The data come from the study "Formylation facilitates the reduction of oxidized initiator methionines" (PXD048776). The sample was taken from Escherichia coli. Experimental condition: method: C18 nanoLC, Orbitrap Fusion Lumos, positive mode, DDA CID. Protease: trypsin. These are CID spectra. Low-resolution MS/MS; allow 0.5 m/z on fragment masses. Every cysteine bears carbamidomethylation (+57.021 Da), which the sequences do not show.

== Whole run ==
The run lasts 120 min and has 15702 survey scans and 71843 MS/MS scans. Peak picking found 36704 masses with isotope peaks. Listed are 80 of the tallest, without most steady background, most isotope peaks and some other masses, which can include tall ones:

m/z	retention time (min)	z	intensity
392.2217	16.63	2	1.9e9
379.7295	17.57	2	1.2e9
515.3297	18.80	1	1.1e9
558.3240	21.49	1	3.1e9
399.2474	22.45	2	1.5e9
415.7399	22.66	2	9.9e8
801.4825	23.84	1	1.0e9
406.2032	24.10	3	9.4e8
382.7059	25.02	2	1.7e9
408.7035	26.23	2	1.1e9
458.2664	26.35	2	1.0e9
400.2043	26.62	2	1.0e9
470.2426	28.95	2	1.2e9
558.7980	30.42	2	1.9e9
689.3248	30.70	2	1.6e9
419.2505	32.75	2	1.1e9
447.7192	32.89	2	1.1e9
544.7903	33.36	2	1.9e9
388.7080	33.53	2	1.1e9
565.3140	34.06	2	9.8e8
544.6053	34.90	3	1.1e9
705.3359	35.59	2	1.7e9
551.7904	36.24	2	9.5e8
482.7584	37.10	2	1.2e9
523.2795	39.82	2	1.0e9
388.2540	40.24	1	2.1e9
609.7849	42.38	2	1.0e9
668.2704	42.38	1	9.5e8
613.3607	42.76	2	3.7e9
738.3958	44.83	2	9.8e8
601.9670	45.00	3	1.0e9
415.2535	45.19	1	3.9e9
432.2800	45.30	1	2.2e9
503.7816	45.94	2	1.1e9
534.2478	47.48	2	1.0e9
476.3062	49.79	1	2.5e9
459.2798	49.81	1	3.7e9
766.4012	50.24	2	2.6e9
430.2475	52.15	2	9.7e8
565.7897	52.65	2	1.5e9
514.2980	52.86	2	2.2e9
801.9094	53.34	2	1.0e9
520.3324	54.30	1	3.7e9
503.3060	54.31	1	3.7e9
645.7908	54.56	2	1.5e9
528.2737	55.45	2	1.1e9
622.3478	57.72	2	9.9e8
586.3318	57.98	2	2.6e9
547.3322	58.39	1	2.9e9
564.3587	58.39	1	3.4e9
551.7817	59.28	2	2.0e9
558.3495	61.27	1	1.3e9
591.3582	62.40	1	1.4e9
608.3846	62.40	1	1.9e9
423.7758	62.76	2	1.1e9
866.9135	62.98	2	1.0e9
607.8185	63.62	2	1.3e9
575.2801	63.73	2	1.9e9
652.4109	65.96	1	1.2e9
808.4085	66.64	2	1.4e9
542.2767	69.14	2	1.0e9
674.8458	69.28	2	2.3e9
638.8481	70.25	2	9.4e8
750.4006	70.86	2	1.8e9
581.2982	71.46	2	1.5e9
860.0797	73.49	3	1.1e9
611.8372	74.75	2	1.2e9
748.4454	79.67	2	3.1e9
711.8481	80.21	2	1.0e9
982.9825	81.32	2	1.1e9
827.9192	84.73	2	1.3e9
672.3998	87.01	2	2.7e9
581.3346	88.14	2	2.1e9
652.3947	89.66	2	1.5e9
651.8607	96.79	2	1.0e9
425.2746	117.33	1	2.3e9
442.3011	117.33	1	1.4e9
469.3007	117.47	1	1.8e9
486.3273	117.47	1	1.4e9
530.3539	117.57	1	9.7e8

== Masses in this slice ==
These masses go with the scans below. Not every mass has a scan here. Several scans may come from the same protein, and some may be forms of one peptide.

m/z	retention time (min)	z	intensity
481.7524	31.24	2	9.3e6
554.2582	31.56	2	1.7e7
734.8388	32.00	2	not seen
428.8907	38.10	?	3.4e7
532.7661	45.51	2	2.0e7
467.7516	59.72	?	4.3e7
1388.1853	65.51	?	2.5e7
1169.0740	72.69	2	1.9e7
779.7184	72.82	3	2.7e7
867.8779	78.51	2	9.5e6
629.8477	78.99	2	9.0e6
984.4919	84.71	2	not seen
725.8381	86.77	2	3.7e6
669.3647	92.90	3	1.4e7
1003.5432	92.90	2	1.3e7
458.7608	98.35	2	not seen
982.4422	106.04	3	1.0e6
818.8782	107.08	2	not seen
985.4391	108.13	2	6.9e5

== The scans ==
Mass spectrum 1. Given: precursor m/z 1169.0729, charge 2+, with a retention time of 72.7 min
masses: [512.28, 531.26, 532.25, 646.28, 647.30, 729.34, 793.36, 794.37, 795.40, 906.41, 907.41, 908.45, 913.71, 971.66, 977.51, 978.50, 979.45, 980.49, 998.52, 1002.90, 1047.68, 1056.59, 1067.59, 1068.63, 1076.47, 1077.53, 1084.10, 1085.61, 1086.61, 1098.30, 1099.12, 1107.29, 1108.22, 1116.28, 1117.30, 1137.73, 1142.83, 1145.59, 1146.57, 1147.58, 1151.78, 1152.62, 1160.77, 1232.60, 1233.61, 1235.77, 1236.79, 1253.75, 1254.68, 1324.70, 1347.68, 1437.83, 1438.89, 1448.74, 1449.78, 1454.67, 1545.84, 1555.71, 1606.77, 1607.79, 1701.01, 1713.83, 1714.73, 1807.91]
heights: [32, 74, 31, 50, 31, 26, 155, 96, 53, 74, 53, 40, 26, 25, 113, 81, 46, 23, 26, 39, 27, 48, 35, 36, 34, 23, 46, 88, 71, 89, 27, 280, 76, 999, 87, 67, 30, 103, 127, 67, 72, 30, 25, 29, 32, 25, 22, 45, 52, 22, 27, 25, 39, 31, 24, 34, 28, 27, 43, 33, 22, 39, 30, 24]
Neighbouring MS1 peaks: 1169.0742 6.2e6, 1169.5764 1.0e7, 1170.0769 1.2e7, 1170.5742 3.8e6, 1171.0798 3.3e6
Leading candidate: IIGIDLGTTNSCVAIM(+31.99)DGTTPR (0.40)
Fragment assignments: y_5 531.26, y_6 646.28, b_5 512.28, b_10 998.52, b_11 1085.61, y_17-H2O 1807.91, b_11-H2O 1067.59, b_11-NH3 1068.63, y_5 13C 532.25, b_11 13C 1086.61

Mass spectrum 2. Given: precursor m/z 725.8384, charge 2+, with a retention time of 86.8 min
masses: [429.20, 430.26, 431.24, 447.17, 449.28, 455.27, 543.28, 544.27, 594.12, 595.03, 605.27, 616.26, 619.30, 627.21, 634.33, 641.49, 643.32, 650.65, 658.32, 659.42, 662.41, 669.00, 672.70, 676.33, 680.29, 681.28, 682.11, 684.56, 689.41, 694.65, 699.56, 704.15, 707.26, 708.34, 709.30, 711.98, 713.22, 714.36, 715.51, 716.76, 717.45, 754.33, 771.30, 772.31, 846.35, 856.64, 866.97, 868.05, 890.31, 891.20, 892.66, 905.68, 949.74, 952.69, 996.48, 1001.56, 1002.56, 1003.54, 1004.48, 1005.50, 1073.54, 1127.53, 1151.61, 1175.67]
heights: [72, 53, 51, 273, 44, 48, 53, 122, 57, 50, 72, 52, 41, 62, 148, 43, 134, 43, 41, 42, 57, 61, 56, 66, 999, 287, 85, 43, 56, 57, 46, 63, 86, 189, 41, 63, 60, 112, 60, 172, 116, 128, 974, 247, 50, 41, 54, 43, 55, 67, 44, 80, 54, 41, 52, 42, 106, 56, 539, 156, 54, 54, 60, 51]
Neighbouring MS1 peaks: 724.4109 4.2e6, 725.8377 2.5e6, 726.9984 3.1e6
Leading candidate: GEIM(+15.99)PNIPQMSAF (0.99)
Fragment assignments: y_4 455.27, y_6 680.29, y_9 1004.48, b_4 447.17, b_5 544.27, b_6 658.32, b_7 771.30, b_9 996.48, b_10 1127.53, b_4-H2O 429.20, b_7-NH3 754.33, p-H2O++ 716.76, y_6 13C 681.28, b_7 13C 772.31, y_9 13C 1005.50

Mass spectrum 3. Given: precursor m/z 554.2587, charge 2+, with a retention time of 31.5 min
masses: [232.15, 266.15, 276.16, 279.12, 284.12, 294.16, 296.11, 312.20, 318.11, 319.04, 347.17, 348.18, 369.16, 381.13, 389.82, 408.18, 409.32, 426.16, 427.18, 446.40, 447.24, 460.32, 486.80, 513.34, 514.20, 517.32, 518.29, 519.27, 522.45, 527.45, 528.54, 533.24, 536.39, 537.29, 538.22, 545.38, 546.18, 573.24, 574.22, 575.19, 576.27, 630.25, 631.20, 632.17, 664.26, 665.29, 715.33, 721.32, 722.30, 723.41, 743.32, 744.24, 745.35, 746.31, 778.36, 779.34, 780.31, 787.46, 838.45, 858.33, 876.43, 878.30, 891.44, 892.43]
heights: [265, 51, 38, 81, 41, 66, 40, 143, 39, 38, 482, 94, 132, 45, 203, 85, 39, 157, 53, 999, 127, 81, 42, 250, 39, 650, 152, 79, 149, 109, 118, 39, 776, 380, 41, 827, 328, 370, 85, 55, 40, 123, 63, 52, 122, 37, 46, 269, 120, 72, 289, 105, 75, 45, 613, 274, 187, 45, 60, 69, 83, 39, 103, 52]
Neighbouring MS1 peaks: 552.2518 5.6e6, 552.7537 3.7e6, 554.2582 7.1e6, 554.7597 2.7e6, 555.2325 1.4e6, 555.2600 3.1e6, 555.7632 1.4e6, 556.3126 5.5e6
Leading candidate: ESIGGM(+15.99)GLDGR (0.99)
Fragment assignments: y_2 232.15, y_3 347.17, y_4 460.32, y_5 517.32, y_6 664.26, y_7 721.32, y_8 778.36, y_8++ 389.82, y_9 891.44, y_9++ 446.40, b_9 876.43, b_3-H2O 312.20, b_4-H2O 369.16, b_5-H2O 426.16, b_6-H2O 573.24, b_7-H2O 630.25, b_8-H2O 743.32, b_9-H2O 858.33, p-H2O++ 545.38, b_5-H2O 13C 427.18, y_5 13C 518.29, b_6-H2O 13C 574.22, b_7-H2O 13C 631.20, y_6 13C 665.29, y_7 13C 722.30, b_8-H2O 13C 744.24, y_8 13C 779.34, y_9 13C 892.43

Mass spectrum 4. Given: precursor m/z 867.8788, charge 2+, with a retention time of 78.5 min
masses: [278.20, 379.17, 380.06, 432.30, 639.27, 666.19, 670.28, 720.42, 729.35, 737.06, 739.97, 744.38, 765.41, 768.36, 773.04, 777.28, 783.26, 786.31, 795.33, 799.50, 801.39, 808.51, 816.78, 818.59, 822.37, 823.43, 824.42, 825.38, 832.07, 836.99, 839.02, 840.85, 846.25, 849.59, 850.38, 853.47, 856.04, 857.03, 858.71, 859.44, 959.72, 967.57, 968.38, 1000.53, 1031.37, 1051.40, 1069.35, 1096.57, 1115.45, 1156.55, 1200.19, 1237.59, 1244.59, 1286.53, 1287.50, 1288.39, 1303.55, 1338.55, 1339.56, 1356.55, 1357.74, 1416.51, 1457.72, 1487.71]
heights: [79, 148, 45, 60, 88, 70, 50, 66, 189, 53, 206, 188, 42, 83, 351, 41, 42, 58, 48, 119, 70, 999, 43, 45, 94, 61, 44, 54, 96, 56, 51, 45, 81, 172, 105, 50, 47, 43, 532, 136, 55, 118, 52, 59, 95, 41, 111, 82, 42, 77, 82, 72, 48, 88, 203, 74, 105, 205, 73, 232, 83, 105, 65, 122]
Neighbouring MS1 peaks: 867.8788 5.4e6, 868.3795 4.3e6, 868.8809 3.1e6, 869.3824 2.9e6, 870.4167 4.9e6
Leading candidate: NYTPYEGDESFLAGAT (0.99)
Fragment assignments: y_5 432.30, y_7 666.19, y_8 795.33, y_10 967.57, y_11 1096.57, y_13 1356.55, y_14 1457.72, b_2 278.20, b_3 379.17, b_5 639.27, b_6 768.36, b_7 825.38, b_9 1069.35, b_10 1156.55, b_11 1303.55, b_12 1416.51, b_13 1487.71, y_8-H2O 777.28, y_13-H2O 1338.55, b_7-NH3 808.51, b_9-H2O 1051.40, b_11-NH3 1286.53, p-H2O++ 858.71, b_3 13C 380.06, y_10 13C 968.38, y_13-H2O 13C 1339.56, y_13 13C 1357.74

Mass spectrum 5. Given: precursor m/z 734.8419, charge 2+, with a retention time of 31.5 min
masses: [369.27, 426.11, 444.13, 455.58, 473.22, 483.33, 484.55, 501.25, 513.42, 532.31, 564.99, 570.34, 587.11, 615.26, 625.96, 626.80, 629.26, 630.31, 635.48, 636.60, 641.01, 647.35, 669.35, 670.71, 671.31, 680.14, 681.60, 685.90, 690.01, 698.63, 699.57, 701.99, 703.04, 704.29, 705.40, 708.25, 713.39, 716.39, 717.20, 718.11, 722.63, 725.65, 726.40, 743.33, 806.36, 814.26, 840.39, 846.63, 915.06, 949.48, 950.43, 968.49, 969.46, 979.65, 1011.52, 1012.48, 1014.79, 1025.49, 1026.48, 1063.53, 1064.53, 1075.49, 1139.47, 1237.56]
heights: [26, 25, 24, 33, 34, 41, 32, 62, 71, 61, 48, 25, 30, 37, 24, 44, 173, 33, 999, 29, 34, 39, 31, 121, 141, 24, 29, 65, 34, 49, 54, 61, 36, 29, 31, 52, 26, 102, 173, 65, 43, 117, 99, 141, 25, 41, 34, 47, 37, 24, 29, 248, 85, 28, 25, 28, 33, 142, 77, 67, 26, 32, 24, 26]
Leading candidate: AGAPFGPGANPM(+31.99)HGR (0.90)
Fragment assignments: y_3 369.27, y_4 532.31, y_5 629.26, y_6 743.33, y_9 968.49, y_10 1025.49, y_12++ 635.48, y_13++ 670.71, b_6 501.25, b_10 840.39, b_13 1237.56, y_9-H2O 950.43, b_6-H2O 483.33, a_6 473.22, a_7 570.34, p-H2O++ 725.65, y_5 13C 630.31, y_9 13C 969.46, y_10 13C 1026.48

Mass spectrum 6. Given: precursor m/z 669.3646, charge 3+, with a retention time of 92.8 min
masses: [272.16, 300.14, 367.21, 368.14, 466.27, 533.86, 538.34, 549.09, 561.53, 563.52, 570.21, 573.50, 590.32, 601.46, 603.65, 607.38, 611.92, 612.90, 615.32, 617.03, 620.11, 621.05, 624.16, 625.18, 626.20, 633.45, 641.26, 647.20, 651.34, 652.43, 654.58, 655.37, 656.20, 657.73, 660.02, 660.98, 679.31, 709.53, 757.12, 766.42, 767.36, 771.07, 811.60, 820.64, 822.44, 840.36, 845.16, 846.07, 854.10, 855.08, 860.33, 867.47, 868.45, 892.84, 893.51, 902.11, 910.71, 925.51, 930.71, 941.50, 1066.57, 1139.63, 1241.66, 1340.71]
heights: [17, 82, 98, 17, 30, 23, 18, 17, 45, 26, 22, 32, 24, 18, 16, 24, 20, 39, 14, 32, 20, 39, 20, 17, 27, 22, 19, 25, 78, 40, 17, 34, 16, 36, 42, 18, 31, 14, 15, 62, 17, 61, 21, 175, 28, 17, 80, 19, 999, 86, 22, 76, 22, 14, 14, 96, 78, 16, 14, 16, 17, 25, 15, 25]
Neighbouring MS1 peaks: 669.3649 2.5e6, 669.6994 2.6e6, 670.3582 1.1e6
Leading candidate: DAIPTQSVLTITSNVVYGK (0.99)
Fragment assignments: y_3 367.21, y_4 466.27, y_6 679.31, y_7 766.42, y_8 867.47, y_16++ 854.10, y_17++ 910.71, b_3 300.14, b_6 626.20, b_9 925.51, b_11 1139.63, b_12++ 621.05, b_15++ 771.07, b_16++ 820.64, b_17++ 902.11, y_16-H2O++ 845.16, b_13-H2O++ 655.37, b_16-H2O++ 811.60, y_3 13C 368.14, y_7 13C 767.36, y_8 13C 868.45

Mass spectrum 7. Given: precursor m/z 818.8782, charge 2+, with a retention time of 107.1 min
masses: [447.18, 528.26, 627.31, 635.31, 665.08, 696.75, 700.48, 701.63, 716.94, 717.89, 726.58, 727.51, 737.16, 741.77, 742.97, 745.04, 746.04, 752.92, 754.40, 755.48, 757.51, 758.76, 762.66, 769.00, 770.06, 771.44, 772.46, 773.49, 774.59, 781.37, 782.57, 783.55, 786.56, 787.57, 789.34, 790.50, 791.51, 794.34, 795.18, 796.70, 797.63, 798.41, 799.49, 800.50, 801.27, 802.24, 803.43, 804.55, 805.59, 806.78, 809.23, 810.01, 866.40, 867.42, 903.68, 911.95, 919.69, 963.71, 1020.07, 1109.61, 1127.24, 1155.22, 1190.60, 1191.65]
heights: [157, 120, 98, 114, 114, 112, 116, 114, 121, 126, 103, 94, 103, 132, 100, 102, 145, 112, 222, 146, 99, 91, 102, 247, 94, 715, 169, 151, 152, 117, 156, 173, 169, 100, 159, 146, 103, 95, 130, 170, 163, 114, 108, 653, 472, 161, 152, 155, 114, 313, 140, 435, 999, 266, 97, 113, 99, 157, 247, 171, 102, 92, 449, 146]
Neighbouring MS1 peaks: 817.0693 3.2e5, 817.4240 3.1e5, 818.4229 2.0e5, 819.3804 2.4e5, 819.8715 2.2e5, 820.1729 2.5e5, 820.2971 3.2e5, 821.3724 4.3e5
Leading candidate: GEIM(+15.99)PNIPQMSAFW (0.30)
Fragment assignments: y_7 866.40, y_10 1190.60, b_4 447.18, b_7 771.44, b_7-NH3 754.40, b_10-H2O 1109.61, p-H2O++ 810.01, b_7 13C 772.46, y_7 13C 867.42, y_10 13C 1191.65

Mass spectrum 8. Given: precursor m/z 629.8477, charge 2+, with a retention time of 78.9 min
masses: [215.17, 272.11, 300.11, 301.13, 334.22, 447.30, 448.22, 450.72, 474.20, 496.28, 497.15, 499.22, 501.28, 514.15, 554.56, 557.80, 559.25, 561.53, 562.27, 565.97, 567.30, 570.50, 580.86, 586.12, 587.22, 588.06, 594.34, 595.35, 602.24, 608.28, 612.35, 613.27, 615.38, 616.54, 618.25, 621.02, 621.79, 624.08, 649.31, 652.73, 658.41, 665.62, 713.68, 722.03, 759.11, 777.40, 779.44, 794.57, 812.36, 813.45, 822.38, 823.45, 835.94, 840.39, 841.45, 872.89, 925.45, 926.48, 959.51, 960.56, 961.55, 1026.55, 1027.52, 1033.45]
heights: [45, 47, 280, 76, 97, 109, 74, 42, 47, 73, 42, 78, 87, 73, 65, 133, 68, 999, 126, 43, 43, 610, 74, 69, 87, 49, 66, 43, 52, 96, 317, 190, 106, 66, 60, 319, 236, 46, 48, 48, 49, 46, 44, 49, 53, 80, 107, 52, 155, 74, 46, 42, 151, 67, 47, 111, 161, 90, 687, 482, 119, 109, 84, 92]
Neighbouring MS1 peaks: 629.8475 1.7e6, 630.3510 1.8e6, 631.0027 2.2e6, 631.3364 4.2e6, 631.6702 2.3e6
Leading candidate: DAIPTQSVLTIT (0.75)
Fragment assignments: y_3 334.22, y_4 447.30, y_9 959.51, b_3 300.11, b_8 812.36, b_9 925.45, b_10 1026.55, y_2-H2O 215.17, y_6-H2O 615.38, b_6-H2O 608.28, a_3 272.11, p-H2O++ 621.02, b_8 13C 813.45, b_9 13C 926.48, y_9 13C 960.56, b_10 13C 1027.52

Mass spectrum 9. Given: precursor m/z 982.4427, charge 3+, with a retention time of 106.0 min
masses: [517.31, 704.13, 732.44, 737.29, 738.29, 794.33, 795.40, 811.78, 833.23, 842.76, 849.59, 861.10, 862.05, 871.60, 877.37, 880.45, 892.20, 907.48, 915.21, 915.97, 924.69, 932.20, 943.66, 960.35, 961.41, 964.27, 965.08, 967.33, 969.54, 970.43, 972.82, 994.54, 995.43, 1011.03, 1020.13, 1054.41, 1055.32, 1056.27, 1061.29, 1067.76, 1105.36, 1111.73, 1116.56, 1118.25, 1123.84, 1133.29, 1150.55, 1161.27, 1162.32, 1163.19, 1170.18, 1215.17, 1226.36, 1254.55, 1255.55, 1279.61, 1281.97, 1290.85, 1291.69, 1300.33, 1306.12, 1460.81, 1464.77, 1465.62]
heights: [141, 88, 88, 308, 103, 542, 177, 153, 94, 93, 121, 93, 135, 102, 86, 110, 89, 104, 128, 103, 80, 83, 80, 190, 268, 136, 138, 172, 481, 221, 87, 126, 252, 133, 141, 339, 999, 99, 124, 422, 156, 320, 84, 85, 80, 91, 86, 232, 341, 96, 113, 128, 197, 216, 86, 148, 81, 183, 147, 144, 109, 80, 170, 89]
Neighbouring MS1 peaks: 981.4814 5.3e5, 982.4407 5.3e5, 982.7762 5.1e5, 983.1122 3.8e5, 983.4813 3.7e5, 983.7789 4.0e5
Leading candidate: TPEYDELFSGDPIWATESIGGM(+31.99)GLDGR (0.40)
Fragment assignments: y_5 517.31, y_7 737.29, y_8 794.33, y_9 907.48, y_10 994.54, b_8 995.43, b_11 1254.55, b_18++ 1020.13, b_22++ 1215.17, b_24++ 1300.33, b_18-H2O++ 1011.03, b_19-H2O++ 1067.76, y_7 13C 738.29, y_8 13C 795.40, b_11 13C 1255.55

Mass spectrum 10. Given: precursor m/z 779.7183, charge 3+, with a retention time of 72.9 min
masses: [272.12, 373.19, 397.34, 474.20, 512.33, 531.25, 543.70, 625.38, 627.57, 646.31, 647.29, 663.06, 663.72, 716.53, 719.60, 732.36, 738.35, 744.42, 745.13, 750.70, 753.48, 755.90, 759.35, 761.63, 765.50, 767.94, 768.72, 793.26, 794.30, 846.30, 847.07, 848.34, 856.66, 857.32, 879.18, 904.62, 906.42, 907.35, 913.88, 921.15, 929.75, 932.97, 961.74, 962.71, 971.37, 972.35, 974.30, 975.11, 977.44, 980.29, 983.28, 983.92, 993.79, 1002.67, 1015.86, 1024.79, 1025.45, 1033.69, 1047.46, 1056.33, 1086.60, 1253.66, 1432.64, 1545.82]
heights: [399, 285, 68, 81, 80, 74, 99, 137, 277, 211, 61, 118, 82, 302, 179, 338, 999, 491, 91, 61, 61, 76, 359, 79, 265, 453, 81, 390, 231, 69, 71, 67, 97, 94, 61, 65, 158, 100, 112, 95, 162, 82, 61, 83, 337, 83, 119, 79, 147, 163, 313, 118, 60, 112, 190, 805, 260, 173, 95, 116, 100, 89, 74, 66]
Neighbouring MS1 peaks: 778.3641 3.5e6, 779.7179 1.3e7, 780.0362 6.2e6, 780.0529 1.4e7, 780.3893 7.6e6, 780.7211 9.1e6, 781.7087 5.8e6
Leading candidate: IIGIDLGTTNSCVAIM(+31.99)DGTTPR (0.35)
Fragment assignments: y_2 272.12, y_3 373.19, y_4 474.20, y_5 531.25, y_6 646.31, y_16++ 857.32, y_17++ 913.88, y_18++ 971.37, y_20++ 1056.33, b_4 397.34, b_5 512.33, b_6 625.38, b_11++ 543.70, b_16++ 846.30, b_19++ 983.28, b_20++ 1033.69, b_15-H2O++ 755.90, b_20-H2O++ 1024.79, y_6 13C 647.29

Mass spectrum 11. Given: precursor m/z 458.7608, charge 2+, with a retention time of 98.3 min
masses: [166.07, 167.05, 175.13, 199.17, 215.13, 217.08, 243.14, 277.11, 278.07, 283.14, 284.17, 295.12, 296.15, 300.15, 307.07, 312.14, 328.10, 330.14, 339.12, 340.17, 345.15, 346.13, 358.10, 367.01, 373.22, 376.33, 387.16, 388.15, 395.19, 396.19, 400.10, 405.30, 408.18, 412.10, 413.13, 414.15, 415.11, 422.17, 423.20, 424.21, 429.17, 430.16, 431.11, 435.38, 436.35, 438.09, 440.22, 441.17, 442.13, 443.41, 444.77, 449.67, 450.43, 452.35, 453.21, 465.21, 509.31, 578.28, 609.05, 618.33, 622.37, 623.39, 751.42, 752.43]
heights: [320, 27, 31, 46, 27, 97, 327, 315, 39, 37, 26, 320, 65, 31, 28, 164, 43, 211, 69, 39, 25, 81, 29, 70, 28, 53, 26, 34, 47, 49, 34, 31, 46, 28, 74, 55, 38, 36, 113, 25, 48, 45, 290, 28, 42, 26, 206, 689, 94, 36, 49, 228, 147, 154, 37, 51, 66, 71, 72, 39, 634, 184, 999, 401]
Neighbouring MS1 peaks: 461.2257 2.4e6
Leading candidate: LPQLGIEF (0.99)
Fragment assignments: y_1 166.07, y_2 295.12, y_3 408.18, y_4 465.21, y_5 578.28, b_3 339.12, b_4 452.35, b_5 509.31, b_6 622.37, b_7 751.42, y_2-H2O 277.11, p-H2O++ 449.67, b_4 13C 453.21, b_6 13C 623.39, b_7 13C 752.43

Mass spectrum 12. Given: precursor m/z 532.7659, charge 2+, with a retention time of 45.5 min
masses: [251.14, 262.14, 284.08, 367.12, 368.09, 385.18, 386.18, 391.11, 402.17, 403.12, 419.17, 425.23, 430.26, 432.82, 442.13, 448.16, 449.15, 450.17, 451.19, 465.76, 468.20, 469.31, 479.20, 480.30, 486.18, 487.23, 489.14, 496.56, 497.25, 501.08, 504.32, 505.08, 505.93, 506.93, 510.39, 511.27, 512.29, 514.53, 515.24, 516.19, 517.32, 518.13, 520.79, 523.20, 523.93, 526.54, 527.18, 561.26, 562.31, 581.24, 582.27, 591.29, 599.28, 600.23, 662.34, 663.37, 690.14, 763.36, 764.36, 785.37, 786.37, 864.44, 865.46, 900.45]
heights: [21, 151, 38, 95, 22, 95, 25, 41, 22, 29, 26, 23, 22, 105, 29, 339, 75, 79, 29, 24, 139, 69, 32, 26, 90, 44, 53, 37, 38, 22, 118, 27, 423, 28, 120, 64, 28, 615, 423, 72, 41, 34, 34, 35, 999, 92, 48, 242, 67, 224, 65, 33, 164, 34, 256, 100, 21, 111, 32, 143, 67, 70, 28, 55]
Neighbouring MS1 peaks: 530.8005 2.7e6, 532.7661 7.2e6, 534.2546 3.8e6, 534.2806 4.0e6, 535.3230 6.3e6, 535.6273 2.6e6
Leading candidate: EATTTLWDK (0.99)
Fragment assignments: y_2 262.14, y_3 448.16, y_4 561.26, y_5 662.34, y_6 763.36, y_7 864.44, y_7++ 432.82, y_8++ 468.20, b_4 403.12, b_5 504.32, y_3-H2O 430.26, b_3-H2O 284.08, b_4-H2O 385.18, b_5-H2O 486.18, b_6-H2O 599.28, b_7-H2O 785.37, b_8-H2O 900.45, p-H2O++ 523.93, b_4-H2O 13C 386.18, y_3 13C 449.15, y_4 13C 562.31, b_6-H2O 13C 600.23, y_5 13C 663.37, y_6 13C 764.36, b_7-H2O 13C 786.37, y_7 13C 865.46

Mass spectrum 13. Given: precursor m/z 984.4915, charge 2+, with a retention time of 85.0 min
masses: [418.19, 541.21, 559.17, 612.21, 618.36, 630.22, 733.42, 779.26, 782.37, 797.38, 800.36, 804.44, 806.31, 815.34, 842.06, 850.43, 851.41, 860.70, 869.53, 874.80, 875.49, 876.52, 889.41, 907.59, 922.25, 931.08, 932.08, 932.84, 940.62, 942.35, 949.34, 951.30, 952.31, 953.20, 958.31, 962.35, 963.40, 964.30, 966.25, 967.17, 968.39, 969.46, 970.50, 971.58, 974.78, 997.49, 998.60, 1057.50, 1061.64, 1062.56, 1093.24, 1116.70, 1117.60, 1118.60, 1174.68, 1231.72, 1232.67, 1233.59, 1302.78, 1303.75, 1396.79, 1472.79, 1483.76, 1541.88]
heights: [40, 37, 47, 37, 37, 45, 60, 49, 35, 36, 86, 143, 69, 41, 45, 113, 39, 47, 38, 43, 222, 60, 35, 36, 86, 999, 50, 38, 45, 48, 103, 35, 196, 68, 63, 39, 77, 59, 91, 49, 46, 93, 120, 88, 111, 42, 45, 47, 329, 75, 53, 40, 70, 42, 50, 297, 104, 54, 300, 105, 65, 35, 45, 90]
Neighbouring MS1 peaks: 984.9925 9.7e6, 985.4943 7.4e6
Leading candidate: TM(+31.99)ACGIAGLSVAADSLSAIK (0.85)
Fragment assignments: y_4 418.19, y_6 618.36, y_7 733.42, y_8 804.44, y_9 875.49, y_11 1061.64, y_12 1174.68, y_13 1231.72, y_14 1302.78, y_16 1472.79, b_9-H2O 889.41, y_9 13C 876.52, y_11 13C 1062.56, y_13 13C 1232.67, y_14 13C 1303.75

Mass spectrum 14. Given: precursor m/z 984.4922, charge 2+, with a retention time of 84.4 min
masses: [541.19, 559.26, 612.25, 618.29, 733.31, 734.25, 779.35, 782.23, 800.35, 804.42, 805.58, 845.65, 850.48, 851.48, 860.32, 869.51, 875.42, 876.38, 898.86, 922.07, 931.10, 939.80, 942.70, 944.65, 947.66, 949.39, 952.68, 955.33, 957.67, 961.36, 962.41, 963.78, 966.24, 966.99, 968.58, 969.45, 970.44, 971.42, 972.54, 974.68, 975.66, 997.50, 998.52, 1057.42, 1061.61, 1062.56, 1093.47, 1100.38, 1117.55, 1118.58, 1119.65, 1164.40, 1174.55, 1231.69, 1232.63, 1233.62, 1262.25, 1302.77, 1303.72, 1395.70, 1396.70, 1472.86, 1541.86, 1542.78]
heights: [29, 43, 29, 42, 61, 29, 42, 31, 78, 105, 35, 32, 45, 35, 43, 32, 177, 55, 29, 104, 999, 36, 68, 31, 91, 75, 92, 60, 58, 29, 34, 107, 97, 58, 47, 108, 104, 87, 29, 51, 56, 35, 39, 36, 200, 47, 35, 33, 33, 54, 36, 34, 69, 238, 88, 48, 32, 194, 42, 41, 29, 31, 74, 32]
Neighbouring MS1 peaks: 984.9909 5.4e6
Same precursor as scan 13. The peaks in common include scan 13's y_7, y_8, y_9, y_11, y_12, y_13, y_14 and y_16.
Leading candidate: TM(+31.99)ACGIAGLSVAADSLSAIK (0.85)
Fragment assignments: y_6 618.29, y_7 733.31, y_8 804.42, y_9 875.42, y_11 1061.61, y_12 1174.55, y_13 1231.69, y_14 1302.77, y_16 1472.86, b_11 1093.47, y_7 13C 734.25, y_8 13C 805.58, y_9 13C 876.38, y_11 13C 1062.56, y_13 13C 1232.63, y_14 13C 1303.72

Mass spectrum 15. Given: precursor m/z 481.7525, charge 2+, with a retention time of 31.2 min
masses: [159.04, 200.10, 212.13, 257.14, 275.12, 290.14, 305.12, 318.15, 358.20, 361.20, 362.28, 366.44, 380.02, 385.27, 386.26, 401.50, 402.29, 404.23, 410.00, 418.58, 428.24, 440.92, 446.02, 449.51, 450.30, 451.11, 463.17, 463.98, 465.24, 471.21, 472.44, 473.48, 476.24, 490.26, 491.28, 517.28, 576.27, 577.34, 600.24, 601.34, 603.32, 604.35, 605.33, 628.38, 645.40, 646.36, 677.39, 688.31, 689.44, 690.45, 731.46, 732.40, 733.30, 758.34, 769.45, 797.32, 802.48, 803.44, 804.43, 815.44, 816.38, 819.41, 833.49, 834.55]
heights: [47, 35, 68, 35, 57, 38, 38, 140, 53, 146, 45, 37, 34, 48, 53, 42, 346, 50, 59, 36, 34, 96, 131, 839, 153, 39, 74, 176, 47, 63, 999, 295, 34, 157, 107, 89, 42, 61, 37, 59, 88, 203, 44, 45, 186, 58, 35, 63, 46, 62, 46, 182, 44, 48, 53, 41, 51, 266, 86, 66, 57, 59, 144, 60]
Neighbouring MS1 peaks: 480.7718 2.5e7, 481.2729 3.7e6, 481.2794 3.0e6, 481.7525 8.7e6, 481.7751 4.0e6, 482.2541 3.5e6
Leading candidate: M(+15.99)GIQLEQK (0.99)
Fragment assignments: y_2 275.12, y_3 404.23, y_4 517.28, y_5 645.40, y_6 758.34, y_7 815.44, b_3 318.15, b_6 688.31, b_7 816.38, y_2-H2O 257.14, y_3-H2O 386.26, y_5-NH3 628.38, b_4-H2O 428.24, a_3 290.14, p-H2O++ 472.44, y_5 13C 646.36

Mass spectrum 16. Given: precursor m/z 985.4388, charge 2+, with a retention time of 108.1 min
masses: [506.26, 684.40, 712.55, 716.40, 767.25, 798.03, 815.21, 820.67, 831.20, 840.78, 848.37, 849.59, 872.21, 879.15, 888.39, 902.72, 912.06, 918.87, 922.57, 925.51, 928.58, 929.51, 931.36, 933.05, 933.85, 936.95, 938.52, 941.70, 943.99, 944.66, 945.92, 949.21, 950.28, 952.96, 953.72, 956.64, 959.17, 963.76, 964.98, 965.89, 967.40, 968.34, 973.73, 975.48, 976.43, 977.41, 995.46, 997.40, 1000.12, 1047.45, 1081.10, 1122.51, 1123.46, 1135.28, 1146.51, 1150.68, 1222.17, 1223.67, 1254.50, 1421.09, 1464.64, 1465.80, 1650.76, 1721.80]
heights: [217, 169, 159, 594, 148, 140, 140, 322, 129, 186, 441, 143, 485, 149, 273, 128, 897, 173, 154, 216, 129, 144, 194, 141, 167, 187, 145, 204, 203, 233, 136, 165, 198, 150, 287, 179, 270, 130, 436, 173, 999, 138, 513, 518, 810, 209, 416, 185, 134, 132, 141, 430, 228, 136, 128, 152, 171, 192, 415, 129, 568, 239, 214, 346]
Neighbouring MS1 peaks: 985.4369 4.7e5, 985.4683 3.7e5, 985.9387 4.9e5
Leading candidate: TPEYDELFSGDPIWATE (0.99)
Fragment assignments: y_4 506.26, y_6 716.40, y_8 888.39, y_9 975.48, y_10 1122.51, b_7 848.37, b_8 995.46, b_11 1254.50, b_13 1464.64, b_14 1650.76, b_15 1721.80, p-H2O++ 976.43, y_10 13C 1123.46, b_13 13C 1465.80

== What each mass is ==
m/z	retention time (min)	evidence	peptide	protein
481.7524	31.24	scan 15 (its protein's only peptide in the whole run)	M(+15.99)GIQLEQK	srlA (rests on one peptide)
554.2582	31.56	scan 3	ESIGGM(+15.99)GLDGR	pflB
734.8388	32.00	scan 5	AGAPFGPGANPM(+31.99)HGR	pflB
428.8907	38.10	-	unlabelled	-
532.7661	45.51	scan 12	EATTTLWDK	pflB
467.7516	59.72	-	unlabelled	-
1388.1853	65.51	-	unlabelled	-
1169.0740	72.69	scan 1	IIGIDLGTTNSCVAIM(+31.99)DGTTPR (only a guess)	dnaK, if the peptide is right
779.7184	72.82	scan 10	IIGIDLGTTNSCVAIM(+31.99)DGTTPR (only a guess)	dnaK, if the peptide is right
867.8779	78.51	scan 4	NYTPYEGDESFLAGAT	pflB
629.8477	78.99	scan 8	DAIPTQSVLTIT (uncertain)	pflB, if the peptide is right
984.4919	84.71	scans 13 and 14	TM(+31.99)ACGIAGLSVAADSLSAIK	pflB
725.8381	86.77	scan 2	GEIM(+15.99)PNIPQMSAF	malE
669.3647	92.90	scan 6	DAIPTQSVLTITSNVVYGK	pflB
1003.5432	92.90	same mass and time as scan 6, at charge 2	DAIPTQSVLTITSNVVYGK	pflB
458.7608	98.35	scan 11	LPQLGIEF	sspA
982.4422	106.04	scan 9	TPEYDELFSGDPIWATESIGGM(+31.99)GLDGR (only a guess)	pflB, if the peptide is right
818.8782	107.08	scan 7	GEIM(+15.99)PNIPQMSAFW (only a guess)	malE, if the peptide is right
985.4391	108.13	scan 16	TPEYDELFSGDPIWATE	pflB

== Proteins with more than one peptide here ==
- Scans 3, 4, 5, 6, 12, 13, 14 and 16: 7 peptides of Formate acetyltransferase 1 (pflB, P09373). These scans cover residues 33-57, 321-347, 522-541, 597-615 and 626-640 of its 760 residues. Scans 8 and 9 may belong here too.